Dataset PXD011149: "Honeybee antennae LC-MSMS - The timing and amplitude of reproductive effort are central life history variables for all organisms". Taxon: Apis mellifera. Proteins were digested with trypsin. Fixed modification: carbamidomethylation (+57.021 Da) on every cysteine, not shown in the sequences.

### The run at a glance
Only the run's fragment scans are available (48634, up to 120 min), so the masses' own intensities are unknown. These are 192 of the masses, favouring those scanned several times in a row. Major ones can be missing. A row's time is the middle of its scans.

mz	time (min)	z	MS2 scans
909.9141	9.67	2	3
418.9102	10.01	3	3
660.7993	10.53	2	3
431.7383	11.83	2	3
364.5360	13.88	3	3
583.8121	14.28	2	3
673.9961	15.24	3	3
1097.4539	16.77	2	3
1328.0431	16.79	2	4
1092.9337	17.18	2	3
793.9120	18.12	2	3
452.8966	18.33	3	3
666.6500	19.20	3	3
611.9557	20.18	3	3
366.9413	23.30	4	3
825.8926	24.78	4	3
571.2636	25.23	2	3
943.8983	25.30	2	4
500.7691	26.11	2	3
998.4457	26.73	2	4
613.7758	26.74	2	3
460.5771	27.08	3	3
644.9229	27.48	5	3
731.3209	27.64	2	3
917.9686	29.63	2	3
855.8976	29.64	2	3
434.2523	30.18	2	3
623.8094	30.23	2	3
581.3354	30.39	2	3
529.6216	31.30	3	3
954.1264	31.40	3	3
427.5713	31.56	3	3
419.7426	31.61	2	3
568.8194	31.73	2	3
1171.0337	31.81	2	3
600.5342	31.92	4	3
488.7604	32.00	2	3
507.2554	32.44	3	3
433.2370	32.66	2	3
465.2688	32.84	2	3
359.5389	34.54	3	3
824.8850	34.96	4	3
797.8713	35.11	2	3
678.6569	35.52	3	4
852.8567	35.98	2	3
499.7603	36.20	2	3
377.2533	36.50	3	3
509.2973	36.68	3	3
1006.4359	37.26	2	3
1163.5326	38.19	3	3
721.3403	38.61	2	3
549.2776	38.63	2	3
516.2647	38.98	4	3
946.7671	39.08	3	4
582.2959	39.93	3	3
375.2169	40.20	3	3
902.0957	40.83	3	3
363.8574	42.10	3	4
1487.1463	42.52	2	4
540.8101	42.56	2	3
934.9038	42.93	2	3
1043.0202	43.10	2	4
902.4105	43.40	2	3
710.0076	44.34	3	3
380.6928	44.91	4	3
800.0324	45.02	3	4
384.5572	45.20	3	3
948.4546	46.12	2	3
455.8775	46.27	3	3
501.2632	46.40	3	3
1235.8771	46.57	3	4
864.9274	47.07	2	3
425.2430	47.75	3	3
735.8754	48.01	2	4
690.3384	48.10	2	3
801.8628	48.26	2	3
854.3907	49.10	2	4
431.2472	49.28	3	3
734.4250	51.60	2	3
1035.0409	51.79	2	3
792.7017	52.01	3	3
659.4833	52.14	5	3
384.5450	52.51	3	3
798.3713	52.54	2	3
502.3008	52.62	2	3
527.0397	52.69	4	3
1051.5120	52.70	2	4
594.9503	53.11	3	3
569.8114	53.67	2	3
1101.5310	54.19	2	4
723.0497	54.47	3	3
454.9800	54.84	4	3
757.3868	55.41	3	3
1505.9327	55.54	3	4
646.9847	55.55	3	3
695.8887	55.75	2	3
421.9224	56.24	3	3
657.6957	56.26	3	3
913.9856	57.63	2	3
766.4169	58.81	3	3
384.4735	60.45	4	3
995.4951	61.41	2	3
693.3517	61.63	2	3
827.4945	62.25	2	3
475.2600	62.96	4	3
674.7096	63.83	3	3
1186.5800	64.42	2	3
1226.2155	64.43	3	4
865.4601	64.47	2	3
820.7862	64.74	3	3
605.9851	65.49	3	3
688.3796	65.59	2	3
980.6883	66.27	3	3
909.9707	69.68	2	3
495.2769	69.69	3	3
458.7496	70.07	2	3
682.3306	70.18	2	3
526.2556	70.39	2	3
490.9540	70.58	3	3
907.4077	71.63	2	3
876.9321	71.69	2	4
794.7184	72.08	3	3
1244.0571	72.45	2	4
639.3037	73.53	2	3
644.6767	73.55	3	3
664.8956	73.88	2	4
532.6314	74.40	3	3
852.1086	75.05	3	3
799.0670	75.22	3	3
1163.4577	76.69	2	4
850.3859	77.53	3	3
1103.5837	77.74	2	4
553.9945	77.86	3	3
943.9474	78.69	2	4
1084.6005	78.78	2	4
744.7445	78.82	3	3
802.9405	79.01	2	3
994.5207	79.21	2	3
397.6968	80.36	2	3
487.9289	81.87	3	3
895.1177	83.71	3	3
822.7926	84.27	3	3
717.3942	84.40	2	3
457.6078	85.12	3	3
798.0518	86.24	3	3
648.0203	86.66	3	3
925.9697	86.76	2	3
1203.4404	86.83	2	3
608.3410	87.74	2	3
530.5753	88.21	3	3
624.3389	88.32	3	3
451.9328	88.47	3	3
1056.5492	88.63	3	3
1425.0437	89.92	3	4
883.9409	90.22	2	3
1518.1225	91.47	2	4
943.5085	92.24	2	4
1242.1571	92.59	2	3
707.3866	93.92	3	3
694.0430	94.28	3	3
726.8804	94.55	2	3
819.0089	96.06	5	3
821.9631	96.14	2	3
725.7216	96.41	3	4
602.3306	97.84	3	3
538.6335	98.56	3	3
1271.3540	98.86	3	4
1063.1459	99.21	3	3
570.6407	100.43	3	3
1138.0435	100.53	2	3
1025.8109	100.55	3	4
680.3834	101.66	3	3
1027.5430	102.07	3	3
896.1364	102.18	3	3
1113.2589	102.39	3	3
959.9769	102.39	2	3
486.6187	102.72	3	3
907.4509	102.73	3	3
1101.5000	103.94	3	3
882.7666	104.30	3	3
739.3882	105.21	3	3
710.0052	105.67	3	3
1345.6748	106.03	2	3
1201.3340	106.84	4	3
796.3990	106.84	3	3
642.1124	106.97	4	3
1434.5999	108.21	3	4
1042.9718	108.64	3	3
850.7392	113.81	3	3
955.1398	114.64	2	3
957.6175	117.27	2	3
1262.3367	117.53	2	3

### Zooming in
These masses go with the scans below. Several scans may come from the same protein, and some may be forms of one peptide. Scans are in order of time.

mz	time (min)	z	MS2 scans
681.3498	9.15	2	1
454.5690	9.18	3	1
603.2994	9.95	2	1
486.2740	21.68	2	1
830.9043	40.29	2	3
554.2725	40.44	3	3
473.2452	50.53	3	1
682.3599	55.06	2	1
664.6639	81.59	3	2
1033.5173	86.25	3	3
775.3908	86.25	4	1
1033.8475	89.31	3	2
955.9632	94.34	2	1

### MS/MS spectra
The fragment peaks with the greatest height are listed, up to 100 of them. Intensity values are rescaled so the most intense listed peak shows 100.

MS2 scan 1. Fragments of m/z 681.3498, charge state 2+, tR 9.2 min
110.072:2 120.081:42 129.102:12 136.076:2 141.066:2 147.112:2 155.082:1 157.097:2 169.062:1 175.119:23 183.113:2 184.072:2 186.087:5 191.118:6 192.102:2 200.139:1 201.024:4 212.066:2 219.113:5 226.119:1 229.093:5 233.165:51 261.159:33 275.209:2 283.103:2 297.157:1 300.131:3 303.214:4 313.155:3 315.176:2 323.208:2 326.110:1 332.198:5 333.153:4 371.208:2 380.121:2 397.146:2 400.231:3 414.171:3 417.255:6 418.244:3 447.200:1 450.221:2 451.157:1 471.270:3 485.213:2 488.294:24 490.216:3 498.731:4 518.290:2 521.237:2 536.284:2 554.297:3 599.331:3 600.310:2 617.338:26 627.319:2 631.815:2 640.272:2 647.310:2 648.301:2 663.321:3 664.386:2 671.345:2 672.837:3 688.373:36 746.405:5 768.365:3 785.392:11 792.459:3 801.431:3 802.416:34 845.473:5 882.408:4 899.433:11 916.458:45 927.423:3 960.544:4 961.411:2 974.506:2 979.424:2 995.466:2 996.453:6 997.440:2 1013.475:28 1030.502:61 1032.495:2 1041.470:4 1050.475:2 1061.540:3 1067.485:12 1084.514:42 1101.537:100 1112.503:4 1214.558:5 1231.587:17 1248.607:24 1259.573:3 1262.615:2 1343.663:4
Putative peptide: IFANNNAEANKR
Certainty: 0.99
Peak assignments: F immonium at 120.081; y1 at 175.119; int. AN at 186.087; int. FA-CO at 191.118; int. FA at 219.113; int. NN at 229.093; a2 at 233.165; b2 at 261.159; int. ANN at 300.131; y2 at 303.214; b3 at 332.198; int. FAN at 333.153; y3-NH3 at 400.231; int. ANNN at 414.171; y3 at 417.255; int. FANN at 447.200; y8-NH3^2 at 450.221; y4-NH3 at 471.270; y4 at 488.294; y5-H2O at 599.331; y5-NH3 at 600.310; y5 at 617.338; y6-NH3 at 671.345; p-NH3^2 at 672.837; y6 at 688.373; y7-NH3 at 785.392; y7 at 802.416; y8-NH3 at 899.433; y8 at 916.458; b9-H2O at 927.423; y9-NH3 at 1013.475; y9 at 1030.502; b10-H2O at 1041.470; y10-NH3 at 1084.514; y10 at 1101.537; y11-NH3 at 1231.587; y11 at 1248.607

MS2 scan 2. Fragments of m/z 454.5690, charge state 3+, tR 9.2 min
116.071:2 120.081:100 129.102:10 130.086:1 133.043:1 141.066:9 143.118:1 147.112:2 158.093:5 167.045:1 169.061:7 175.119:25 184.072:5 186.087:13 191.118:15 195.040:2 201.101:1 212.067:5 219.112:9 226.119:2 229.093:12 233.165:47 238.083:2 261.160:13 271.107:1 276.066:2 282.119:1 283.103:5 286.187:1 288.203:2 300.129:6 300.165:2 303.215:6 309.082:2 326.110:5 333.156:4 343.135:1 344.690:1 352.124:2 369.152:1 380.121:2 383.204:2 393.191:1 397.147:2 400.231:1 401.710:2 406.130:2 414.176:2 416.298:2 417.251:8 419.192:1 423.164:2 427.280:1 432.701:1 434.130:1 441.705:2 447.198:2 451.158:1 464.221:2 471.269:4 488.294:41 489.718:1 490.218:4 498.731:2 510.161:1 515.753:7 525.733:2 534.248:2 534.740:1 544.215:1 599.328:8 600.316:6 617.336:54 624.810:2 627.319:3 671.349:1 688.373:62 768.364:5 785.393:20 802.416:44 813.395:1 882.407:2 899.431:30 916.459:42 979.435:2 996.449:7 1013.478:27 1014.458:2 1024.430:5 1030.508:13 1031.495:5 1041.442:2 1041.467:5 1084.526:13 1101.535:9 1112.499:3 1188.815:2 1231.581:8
The same neutral mass as scan 1, in a different charge state and at about the same time. Shared peaks include scan 1's y2, y4, y5, y6, y7, y8, y9 and y10.
Putative peptide: IFANNNAEANKR
Certainty: 0.99
Peak assignments: F immonium at 120.081; y1-NH3 at 158.093; y1 at 175.119; int. AN at 186.087; int. FA-CO at 191.118; int. FA at 219.112; int. NN at 229.093; a2 at 233.165; b2 at 261.160; y2-NH3 at 286.187; int. ANN at 300.129; y5-H2O^2 at 300.165; y2 at 303.215; int. FAN at 333.156; int. NNN at 343.135; y6^2 at 344.690; y3-NH3 at 400.231; y7^2 at 401.710; int. ANNN at 414.176; int. FANN at 447.198; y4-NH3 at 471.269; y4 at 488.294; y9^2 at 515.753; y5-H2O at 599.328; y5-NH3 at 600.316; y5 at 617.336; y11^2 at 624.810; y6-NH3 at 671.349; y6 at 688.373; y7-NH3 at 785.393; y7 at 802.416; y8-NH3 at 899.431; y8 at 916.459; y9-NH3 at 1013.478; y9 at 1030.508; b10-H2O at 1041.467; y10 at 1101.535; y11-NH3 at 1231.581

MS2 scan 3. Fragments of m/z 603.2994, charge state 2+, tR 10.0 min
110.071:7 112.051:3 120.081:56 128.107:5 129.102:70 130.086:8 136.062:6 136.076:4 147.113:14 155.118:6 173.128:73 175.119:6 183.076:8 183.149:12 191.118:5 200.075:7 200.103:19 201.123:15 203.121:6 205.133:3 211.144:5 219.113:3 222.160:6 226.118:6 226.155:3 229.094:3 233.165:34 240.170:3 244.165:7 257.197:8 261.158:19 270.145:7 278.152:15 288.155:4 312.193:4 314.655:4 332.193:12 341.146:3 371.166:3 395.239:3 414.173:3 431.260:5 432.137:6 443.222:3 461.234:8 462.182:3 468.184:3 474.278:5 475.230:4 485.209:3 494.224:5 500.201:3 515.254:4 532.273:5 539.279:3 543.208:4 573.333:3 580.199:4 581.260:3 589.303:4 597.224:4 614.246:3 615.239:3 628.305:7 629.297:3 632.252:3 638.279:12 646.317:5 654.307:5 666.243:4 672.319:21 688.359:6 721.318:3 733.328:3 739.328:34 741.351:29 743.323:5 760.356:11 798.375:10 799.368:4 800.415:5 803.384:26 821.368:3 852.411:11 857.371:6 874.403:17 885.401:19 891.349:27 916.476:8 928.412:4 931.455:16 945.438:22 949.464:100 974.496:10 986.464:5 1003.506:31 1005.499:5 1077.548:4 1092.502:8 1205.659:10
Compared with scan 1, this peptide measures about 156.10 Da lighter. The peaks in common include scan 1's b2 and b3. Moved by the same mass: scan 1's y2 to 147.113 (y1 here), y5 to 461.234 (y4 here), y6 to 532.273 (y5 here), y7 to 646.317 (y6 here), y8 to 760.356 (y7 here).
Putative peptide: IFANNNAEANK
Certainty: 0.99
Peak assignments: F immonium at 120.081; y1-H2O at 129.102; y1-NH3 at 130.086; y1 at 147.113; a2 at 233.165; b2 at 261.158; y6-H2O^2 at 314.655; b3 at 332.193; int. ANNN at 414.173; y4-H2O at 443.222; y4 at 461.234; y5 at 532.273; y6-H2O at 628.305; y6 at 646.317; y7-NH3 at 743.323; y7 at 760.356; b8-NH3 at 857.371; b8 at 874.403; b9-NH3 at 928.412; b9 at 945.438; y10 at 1092.502

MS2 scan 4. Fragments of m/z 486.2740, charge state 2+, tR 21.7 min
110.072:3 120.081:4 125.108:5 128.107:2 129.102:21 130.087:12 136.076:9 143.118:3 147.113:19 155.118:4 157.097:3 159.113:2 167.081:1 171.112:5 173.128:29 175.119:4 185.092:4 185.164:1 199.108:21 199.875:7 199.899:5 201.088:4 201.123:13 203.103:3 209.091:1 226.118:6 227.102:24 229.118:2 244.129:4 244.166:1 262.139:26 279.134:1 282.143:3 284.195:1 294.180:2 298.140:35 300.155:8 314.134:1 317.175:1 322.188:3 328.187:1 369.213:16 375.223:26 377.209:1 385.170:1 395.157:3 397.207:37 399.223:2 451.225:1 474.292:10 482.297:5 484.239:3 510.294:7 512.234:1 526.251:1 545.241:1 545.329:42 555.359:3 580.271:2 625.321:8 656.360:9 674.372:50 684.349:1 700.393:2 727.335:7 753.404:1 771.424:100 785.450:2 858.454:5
Putative peptide: LSPEAVIDK
Certainty: 0.99
Peak assignments: y1-H2O at 129.102; y1-NH3 at 130.087; int. AV-CO at 143.118; y1 at 147.113; int. SP-CO at 157.097; int. SP-H2O at 167.081; int. AV at 171.112; a2 at 173.128; int. SP at 185.092; int. PE-CO at 199.108; int. EA at 201.088; b2 at 201.123; int. PE-H2O at 209.091; int. PE at 227.102; int. ID at 229.118; y2-H2O at 244.129; y2 at 262.139; int. EAV-H2O at 282.143; int. AVI at 284.195; int. PEA at 298.140; int. EAV at 300.155; int. SPE at 314.134; int. VID at 328.187; y3 at 375.223; y7-H2O^2 at 377.209; int. SPEA at 385.170; int. PEAV at 397.207; int. AVID at 399.223; y4 at 474.292; int. PEAVI at 510.294; y5 at 545.329; int. PEAVID at 625.321; y6-H2O at 656.360; y6 at 674.372; y7 at 771.424; y8 at 858.454

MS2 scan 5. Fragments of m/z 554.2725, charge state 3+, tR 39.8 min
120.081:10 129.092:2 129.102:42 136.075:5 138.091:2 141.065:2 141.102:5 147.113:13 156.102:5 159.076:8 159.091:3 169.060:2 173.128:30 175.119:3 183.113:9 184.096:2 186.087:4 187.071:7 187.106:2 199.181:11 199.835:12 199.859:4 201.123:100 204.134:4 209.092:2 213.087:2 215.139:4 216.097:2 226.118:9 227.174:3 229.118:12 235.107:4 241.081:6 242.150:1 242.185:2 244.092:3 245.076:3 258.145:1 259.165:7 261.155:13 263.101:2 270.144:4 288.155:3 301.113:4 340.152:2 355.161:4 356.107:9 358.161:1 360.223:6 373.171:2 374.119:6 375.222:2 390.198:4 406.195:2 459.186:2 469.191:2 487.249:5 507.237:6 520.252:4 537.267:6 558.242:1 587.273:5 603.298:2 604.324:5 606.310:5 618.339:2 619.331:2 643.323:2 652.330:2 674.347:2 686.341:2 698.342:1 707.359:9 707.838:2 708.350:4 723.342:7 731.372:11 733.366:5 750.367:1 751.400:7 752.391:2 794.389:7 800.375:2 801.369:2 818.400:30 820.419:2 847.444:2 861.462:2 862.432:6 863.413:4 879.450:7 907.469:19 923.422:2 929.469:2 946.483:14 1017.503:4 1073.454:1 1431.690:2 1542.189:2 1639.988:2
Putative peptide: DLEEDLKSGANEVNK
Certainty: 0.99
Peak assignments: y1-H2O at 129.102; y1 at 147.113; a2 at 201.123; int. SGA at 216.097; b2 at 229.118; y2 at 261.155; b3-H2O at 340.152; int. EED-H2O at 356.107; b3 at 358.161; y3 at 360.223; int. EED at 374.119; b4-H2O at 469.191; y5 at 603.298; y12-H2O^2 at 643.323; y12^2 at 652.330; y6 at 674.347; y13-H2O^2 at 707.838; y13-NH3^2 at 708.350; y7 at 731.372; y8-H2O at 800.375; y8-NH3 at 801.369; y8 at 818.400; y9-NH3 at 929.469; y9 at 946.483

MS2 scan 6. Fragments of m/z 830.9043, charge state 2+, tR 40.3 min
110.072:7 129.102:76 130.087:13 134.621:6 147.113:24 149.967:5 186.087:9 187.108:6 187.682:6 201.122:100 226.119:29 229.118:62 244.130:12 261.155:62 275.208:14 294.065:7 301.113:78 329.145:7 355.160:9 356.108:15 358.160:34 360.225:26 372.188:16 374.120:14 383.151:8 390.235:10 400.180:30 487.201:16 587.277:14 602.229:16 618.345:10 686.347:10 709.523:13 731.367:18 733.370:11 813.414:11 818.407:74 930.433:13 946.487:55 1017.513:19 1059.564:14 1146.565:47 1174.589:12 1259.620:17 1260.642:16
The same neutral mass as scan 5, in a different charge state. Shared peaks include scan 5's b2, b3, y1, y2, y3, y7, y8 and y9.
Putative peptide: DLEEDLKSGANEVNK
Certainty: 0.99
Peak assignments: y1-H2O at 129.102; y1-NH3 at 130.087; y1 at 147.113; int. AN at 186.087; a2 at 201.122; b2 at 229.118; y2-NH3 at 244.130; y2 at 261.155; int. EED-H2O at 356.108; b3 at 358.160; y3 at 360.225; int. EED at 374.120; b4 at 487.201; b5 at 602.229; y7 at 731.367; y8 at 818.407; b8 at 930.433; y9 at 946.487; y10 at 1059.564; y11 at 1174.589

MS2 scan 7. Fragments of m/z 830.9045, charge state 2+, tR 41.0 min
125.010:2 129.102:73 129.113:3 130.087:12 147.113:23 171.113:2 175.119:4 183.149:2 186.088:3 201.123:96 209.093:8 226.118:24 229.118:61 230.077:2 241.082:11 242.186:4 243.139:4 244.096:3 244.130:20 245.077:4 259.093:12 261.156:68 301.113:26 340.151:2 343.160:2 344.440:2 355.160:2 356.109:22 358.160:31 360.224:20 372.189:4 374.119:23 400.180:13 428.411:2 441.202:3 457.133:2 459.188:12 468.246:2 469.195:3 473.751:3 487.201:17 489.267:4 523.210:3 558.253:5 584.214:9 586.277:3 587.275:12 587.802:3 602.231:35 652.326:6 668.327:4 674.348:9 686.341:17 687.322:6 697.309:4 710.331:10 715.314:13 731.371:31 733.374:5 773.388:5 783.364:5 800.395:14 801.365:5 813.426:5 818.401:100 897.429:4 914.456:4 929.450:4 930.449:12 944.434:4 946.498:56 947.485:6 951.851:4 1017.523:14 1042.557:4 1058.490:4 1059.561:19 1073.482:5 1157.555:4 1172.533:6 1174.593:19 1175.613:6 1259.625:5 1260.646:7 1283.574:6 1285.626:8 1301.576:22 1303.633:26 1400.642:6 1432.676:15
Same precursor as scan 6. The peaks in common include that scan's y1, y2, y3, y7, y8, y9, y10 and y11.
Putative peptide: DLEEDLKSGANEVNK
Certainty: 0.99
Peak assignments: y1-H2O at 129.102; y1-NH3 at 130.087; y1 at 147.113; int. AN at 186.088; a2 at 201.123; b2 at 229.118; int. EE-H2O at 241.082; int. LK at 242.186; y2-NH3 at 244.130; int. ED at 245.077; int. EE at 259.093; y2 at 261.156; b3-H2O at 340.151; int. NEV at 343.160; int. EED-H2O at 356.109; b3 at 358.160; y3 at 360.224; int. EED at 374.119; b4-H2O at 469.195; y9^2 at 473.751; b4 at 487.201; y4 at 489.267; b5-H2O at 584.214; y5-NH3 at 586.277; y11^2 at 587.802; b5 at 602.231; y12^2 at 652.326; y6 at 674.348; a6 at 687.322; b6-H2O at 697.309; b6 at 715.314; y7 at 731.371; y14^2 at 773.388; y8-H2O at 800.395; y8-NH3 at 801.365; y8 at 818.401; b8 at 930.449; y9 at 946.498; y10-NH3 at 1042.557; b10 at 1058.490; y10 at 1059.561; b11 at 1172.533; y11 at 1174.593; b12-H2O at 1283.574; y12-H2O at 1285.626; b12 at 1301.576; y12 at 1303.633; b13 at 1400.642; y13 at 1432.676

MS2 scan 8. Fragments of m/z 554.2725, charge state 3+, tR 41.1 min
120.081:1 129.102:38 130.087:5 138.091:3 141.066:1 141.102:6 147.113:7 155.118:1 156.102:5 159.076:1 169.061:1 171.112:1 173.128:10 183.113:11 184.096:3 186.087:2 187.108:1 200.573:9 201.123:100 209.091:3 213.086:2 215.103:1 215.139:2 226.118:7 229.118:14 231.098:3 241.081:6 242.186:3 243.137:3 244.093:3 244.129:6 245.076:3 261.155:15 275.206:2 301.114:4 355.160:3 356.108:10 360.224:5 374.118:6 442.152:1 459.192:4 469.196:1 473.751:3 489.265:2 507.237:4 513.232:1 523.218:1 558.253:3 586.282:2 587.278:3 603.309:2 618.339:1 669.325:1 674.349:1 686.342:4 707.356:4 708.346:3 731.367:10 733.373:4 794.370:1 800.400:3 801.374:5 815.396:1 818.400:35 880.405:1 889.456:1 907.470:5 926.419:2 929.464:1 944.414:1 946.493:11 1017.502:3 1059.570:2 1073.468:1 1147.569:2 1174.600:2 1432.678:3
The same precursor as scan 5. Shared peaks include that scan's y1, y2, y3, y5, y6, y7, y8 and y9.
Putative peptide: DLEEDLKSGANEVNK
Certainty: 0.99
Peak assignments: y1-H2O at 129.102; y1-NH3 at 130.087; y1 at 147.113; int. AN at 186.087; a2 at 201.123; b2 at 229.118; int. LK at 242.186; int. NE at 244.093; y2-NH3 at 244.129; int. ED at 245.076; y2 at 261.155; int. EED-H2O at 356.108; y3 at 360.224; int. EED at 374.118; b4-H2O at 469.196; y9^2 at 473.751; y4 at 489.265; y5-NH3 at 586.282; y5 at 603.309; y6 at 674.349; y7 at 731.367; y8-NH3 at 801.374; y8 at 818.400; y9-NH3 at 929.464; y9 at 946.493; y10 at 1059.570; y11 at 1174.600; y13 at 1432.678

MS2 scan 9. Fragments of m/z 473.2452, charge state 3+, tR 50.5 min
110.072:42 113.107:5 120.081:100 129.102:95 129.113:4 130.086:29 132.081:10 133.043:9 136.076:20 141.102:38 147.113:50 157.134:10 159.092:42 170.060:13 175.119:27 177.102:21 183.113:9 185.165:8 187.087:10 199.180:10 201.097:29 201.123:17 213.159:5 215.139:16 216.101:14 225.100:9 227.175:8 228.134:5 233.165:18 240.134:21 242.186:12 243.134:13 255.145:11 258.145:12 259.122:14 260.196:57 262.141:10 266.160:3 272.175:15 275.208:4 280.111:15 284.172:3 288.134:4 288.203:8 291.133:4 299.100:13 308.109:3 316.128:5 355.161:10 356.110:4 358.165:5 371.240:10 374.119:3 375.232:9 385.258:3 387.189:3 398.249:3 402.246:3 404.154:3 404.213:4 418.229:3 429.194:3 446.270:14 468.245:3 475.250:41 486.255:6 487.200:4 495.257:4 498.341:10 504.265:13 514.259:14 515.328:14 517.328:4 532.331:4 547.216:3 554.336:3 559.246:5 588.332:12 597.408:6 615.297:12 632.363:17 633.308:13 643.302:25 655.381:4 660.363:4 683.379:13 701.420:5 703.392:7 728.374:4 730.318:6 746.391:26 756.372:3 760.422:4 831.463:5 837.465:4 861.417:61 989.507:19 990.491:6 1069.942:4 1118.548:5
Putative peptide: IWEKDLEEDLK
Certainty: 0.99
Peak assignments: y1-H2O at 129.102; y1-NH3 at 130.086; y1 at 147.113; W immonium at 159.092; y2-H2O at 242.186; y2 at 260.196; a2 at 272.175; int. EED-H2O at 356.110; int. EED at 374.119; y4-H2O at 486.255; int. DLEE at 487.200; y8^2 at 495.257; y4 at 504.265; int. WEKD at 559.246; y5-H2O at 615.297; y5 at 633.308; y6-H2O at 728.374; y6 at 746.391; y7 at 861.417; y8 at 989.507; y9 at 1118.548

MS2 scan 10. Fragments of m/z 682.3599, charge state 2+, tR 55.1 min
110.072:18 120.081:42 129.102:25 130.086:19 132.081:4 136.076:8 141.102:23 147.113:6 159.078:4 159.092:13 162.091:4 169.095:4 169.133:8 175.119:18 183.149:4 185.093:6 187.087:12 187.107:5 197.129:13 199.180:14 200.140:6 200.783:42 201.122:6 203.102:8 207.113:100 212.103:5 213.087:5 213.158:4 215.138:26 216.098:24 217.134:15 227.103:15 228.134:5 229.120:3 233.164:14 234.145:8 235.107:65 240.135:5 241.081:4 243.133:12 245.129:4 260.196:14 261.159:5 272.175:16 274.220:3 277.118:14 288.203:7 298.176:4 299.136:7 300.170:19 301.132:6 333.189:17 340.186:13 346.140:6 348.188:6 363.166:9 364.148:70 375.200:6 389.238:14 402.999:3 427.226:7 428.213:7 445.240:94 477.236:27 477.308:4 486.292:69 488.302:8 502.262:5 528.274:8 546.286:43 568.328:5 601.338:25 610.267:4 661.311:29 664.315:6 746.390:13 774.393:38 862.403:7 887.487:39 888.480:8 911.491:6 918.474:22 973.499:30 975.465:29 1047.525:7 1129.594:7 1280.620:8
Putative peptide: SFEILLDTPNSK
Certainty: 0.99
Peak assignments: F immonium at 120.081; y1-H2O at 129.102; y1-NH3 at 130.086; y1 at 147.113; int. LD-CO at 201.122; a2 at 207.113; int. PN at 212.103; int. EI-CO at 215.138; int. LD at 229.120; y2 at 234.145; b2 at 235.107; int. EI at 243.133; int. FE at 277.118; int. PNS at 299.136; b3-H2O at 346.140; y3 at 348.188; b3 at 364.148; y4-H2O at 427.226; y4-NH3 at 428.213; y4 at 445.240; b4 at 477.236; y5-H2O at 528.274; y5 at 546.286; y6 at 661.311; y7 at 774.393; y8 at 887.487; y10 at 1129.594

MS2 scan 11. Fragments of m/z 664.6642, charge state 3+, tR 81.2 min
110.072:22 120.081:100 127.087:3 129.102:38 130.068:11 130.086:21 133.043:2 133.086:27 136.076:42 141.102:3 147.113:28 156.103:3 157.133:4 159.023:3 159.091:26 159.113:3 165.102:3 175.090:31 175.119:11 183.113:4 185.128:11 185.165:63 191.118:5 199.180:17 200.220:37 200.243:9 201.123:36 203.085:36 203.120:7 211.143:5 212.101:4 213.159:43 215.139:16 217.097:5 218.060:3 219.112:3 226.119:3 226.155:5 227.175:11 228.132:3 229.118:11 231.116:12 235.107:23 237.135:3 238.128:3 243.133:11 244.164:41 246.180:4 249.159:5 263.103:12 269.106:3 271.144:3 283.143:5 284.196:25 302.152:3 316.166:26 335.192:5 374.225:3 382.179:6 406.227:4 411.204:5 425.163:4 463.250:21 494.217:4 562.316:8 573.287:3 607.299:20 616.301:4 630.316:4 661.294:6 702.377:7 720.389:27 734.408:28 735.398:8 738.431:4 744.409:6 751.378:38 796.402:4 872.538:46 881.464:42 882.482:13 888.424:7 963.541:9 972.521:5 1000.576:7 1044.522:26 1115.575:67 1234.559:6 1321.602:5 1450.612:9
Putative peptide: MALLLESSMQHPNMYVK
Certainty: 0.99
Peak assignments: H immonium at 110.072; y1-H2O at 129.102; y1-NH3 at 130.086; Y immonium at 136.076; y1 at 147.113; a2 at 175.090; b2 at 203.085; y2 at 246.180; b3 at 316.166; y11^2 at 661.294; y6 at 751.378; y7 at 888.424; y10 at 1234.559; y11 at 1321.602; y12 at 1450.612
Further peaks fit a co-eluting peptide: VIAYFATVGASTK, charge 2, m/z 664.37; its peaks: b2 at 213.159; b3 at 284.196; y3 at 335.192; y4 at 406.227; y5 at 463.250; y6 at 562.316; y9 at 881.464

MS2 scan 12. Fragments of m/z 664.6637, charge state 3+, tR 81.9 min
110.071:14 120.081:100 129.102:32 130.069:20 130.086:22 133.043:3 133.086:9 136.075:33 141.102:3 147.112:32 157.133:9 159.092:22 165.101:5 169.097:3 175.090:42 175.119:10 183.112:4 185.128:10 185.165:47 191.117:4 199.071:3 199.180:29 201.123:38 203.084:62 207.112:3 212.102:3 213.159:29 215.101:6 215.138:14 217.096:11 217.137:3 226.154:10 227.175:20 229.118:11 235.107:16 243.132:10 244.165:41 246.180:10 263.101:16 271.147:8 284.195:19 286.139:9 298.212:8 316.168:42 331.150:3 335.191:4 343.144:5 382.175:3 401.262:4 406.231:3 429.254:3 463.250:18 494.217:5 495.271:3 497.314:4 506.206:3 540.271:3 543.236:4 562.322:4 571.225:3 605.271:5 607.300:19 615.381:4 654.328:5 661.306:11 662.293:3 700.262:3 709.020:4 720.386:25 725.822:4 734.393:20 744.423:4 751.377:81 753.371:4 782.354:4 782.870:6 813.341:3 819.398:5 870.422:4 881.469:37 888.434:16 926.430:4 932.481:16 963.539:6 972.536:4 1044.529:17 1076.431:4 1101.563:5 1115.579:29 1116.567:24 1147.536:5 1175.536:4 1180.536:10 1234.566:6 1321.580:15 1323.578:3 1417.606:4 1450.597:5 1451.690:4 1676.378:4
The same precursor as scan 11. Shared peaks include scan 11's b2, b3, y1, y2, y6, y7, y10 and y11^2.
Putative peptide: MALLLESSMQHPNMYVK
Certainty: 0.99
Peak assignments: H immonium at 110.071; y1-H2O at 129.102; y1-NH3 at 130.086; Y immonium at 136.075; y1 at 147.112; a2 at 175.090; b2 at 203.084; y2 at 246.180; int. ALL at 298.212; b3 at 316.168; int. PNM at 343.144; b4 at 429.254; int. MQHP at 494.217; int. PNMY at 506.206; int. PNMYV at 605.271; y5 at 654.328; y11^2 at 661.306; y12^2 at 725.822; y6 at 751.377; y7 at 888.434; y9 at 1147.536; y10 at 1234.566
Further peaks fit a co-eluting peptide: VIAYFATVGASTK, charge 2, m/z 664.37; its peaks: b2 at 213.159; b3 at 284.195; y3 at 335.191; y4 at 406.231; y5 at 463.250; y9 at 881.469; y10 at 1044.529

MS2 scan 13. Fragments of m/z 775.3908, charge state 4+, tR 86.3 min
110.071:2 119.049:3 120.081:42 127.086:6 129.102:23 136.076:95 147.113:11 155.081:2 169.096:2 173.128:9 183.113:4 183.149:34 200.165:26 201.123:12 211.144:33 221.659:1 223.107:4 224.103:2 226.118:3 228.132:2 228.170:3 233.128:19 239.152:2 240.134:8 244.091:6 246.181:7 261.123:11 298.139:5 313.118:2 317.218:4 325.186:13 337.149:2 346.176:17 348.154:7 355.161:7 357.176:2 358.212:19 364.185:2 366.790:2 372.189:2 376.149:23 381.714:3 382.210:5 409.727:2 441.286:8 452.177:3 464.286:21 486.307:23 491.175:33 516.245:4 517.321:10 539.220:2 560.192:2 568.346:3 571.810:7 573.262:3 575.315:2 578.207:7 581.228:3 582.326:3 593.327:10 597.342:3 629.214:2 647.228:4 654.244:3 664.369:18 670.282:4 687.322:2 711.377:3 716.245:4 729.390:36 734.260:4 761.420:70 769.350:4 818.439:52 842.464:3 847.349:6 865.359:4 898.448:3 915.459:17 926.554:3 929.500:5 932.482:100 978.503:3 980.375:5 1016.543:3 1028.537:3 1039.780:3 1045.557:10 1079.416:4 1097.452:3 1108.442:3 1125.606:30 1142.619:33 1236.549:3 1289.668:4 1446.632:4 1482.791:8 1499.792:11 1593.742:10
Putative peptide: ISYPYDDSSSIDQKPLFPLNGPAEFAVK
Certainty: 0.99
Peak assignments: F immonium at 120.081; int. GP-CO at 127.086; y1-H2O at 129.102; Y immonium at 136.076; y1 at 147.113; int. GP at 155.081; int. PA at 169.096; a2 at 173.128; b2-H2O at 183.113; int. PL-CO at 183.149; b2 at 201.123; int. PL at 211.144; int. GPA at 226.118; int. LN at 228.132; y2-H2O at 228.170; int. YP-CO at 233.128; int. DQ at 244.091; y2 at 246.181; int. YP at 261.123; int. PAE at 298.139; y3 at 317.218; int. PLN at 325.186; b3-H2O at 346.176; int. SYP at 348.154; int. GPAE at 355.161; int. IDQ at 357.176; int. PLF at 358.212; b3 at 364.185; int. DQK at 372.189; int. PYD at 376.149; int. PLNG at 382.210; y8^2 at 409.727; y4 at 464.286; int. KPLF at 486.307; int. PYDD at 491.175; int. PAEFA at 516.245; int. PLFPL at 568.346; y11^2 at 571.810; y5-H2O at 575.315; int. PYDDS at 578.207; y5 at 593.327; y6 at 664.369; y7 at 761.420; y8 at 818.439; y9-NH3 at 915.459; y9 at 932.482; y10-NH3 at 1028.537; y10 at 1045.557; b10-H2O at 1097.452; y11-NH3 at 1125.606; y11 at 1142.619; y12 at 1289.668; y14-NH3 at 1482.791

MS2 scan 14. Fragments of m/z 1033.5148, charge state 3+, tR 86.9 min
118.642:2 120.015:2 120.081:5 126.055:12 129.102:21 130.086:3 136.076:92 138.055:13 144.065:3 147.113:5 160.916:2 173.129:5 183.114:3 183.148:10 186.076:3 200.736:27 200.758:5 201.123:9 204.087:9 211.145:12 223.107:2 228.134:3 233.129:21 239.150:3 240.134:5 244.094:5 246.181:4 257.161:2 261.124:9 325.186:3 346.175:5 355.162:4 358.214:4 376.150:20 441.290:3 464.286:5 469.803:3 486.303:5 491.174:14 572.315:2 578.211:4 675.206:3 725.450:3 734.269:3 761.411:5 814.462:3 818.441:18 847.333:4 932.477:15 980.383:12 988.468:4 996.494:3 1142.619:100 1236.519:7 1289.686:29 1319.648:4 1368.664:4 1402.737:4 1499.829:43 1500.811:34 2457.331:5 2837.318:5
The same neutral mass as scan 13, at another charge. Recurring here: scan 13's y1, y2, y4, y7, y8, y9, y11 and y12.
Putative peptide: ISYPYDDSSSIDQKPLFPLNGPAEFAVK
Certainty: 0.90
Peak assignments: F immonium at 120.081; y1-H2O at 129.102; y1-NH3 at 130.086; Y immonium at 136.076; y1 at 147.113; a2 at 173.129; b2-H2O at 183.114; int. PL-CO at 183.148; b2 at 201.123; int. PL at 211.145; int. LN at 228.134; int. YP-CO at 233.129; int. DQ at 244.094; y2 at 246.181; int. QK at 257.161; int. YP at 261.124; int. PLN at 325.186; b3-H2O at 346.175; int. GPAE at 355.162; int. PLF at 358.214; int. PYD at 376.150; y4 at 464.286; int. KPLF at 486.303; int. PYDD at 491.174; int. PYDDS at 578.211; y7 at 761.411; y15^2 at 814.462; y8 at 818.441; y9 at 932.477; y11 at 1142.619; y12 at 1289.686; y24^2 at 1319.648; y14 at 1499.829

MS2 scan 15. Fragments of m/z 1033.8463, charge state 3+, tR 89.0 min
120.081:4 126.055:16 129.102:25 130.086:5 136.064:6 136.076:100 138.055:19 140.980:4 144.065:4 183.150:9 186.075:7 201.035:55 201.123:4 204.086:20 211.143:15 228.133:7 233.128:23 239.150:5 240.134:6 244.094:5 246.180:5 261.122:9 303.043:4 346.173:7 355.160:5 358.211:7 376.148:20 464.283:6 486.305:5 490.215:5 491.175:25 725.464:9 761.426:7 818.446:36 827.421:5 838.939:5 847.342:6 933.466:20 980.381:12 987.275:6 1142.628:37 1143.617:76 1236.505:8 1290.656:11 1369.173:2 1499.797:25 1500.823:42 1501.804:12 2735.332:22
Against scan 13, the neutral mass is about 0.98 Da heavier. Recurring here: that scan's b2, y2, y4, y7 and y8. Moved by the same mass: scan 13's y9 to 933.466, y11 to 1143.617, y12 to 1290.656.
Putative peptide: ISYPYDDSSSIDQKPLFPLN[Deamidated]GPAEFAVK
Certainty: 0.90
Peak assignments: F immonium at 120.081; y1-H2O at 129.102; y1-NH3 at 130.086; Y immonium at 136.076; int. PL-CO at 183.150; b2 at 201.123; int. PL at 211.143; int. YP-CO at 233.128; int. DQ at 244.094; y2 at 246.180; int. YP at 261.122; b3-H2O at 346.173; int. GPAE at 355.160; int. PLF at 358.211; int. PYD at 376.148; y4 at 464.283; int. KPLF at 486.305; int. PYDD at 491.175; y7 at 761.426; y8 at 818.446; y9 at 933.466; y11 at 1143.617; y12 at 1290.656; y14 at 1500.823

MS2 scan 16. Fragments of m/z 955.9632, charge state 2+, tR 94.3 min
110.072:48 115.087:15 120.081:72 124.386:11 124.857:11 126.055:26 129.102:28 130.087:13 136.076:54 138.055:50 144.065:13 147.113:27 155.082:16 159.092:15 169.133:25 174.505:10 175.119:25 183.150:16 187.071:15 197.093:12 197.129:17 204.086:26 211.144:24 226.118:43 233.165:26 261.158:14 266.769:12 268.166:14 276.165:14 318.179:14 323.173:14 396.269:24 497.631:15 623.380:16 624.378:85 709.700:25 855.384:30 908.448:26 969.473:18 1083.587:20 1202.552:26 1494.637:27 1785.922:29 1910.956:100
Putative peptide: LFGVEYAYLSYQGEGSK
Certainty: 0.55
Peak assignments: F immonium at 120.081; y1-H2O at 129.102; y1-NH3 at 130.087; Y immonium at 136.076; y1 at 147.113; a2 at 233.165; b2 at 261.158; b3 at 318.179; y8 at 855.384; y11 at 1202.552; y13 at 1494.637

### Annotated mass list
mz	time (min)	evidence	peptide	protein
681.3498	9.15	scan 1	IFANNNAEANKR	Apolipophorins (A0A7M7SQ18)
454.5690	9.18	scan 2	IFANNNAEANKR	Apolipophorins (A0A7M7SQ18)
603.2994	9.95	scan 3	IFANNNAEANK	Apolipophorins (A0A7M7SQ18)
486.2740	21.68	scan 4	LSPEAVIDK	Apolipophorins (A0A7M7SQ18)
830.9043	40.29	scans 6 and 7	DLEEDLKSGANEVNK	Apolipophorins (A0A7M7SQ18)
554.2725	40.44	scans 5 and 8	DLEEDLKSGANEVNK	Apolipophorins (A0A7M7SQ18)
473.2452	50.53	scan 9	IWEKDLEEDLK	Apolipophorins (A0A7M7SQ18)
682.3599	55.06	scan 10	SFEILLDTPNSK	Apolipophorins (A0A7M7SQ18)
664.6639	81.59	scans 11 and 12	MALLLESSMQHPNMYVK	Apolipophorins (A0A7M7SQ18)
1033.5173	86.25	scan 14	ISYPYDDSSSIDQKPLFPLNGPAEFAVK	Apolipophorins (A0A7M7SQ18)
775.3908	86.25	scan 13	ISYPYDDSSSIDQKPLFPLNGPAEFAVK	Apolipophorins (A0A7M7SQ18)
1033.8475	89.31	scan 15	ISYPYDDSSSIDQKPLFPLN[Deamidated]GPAEFAVK	Apolipophorins (A0A7M7SQ18)
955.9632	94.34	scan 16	LFGVEYAYLSYQGEGSK (uncertain)	Apolipophorins (A0A7M7SQ18), if the peptide is right

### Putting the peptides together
- Scans 1, 2, 3, 4, 5, 6, 7, 8, 9, 10, 11, 12, 13, 14 and 15: 8 peptides of Apolipophorins (LOC408961, A0A7M7SQ18). These scans cover residues 681-699, 766-774, 955-982, 995-1018 and 1023-1039 of its 3382 residues. Scan 16 may belong here too.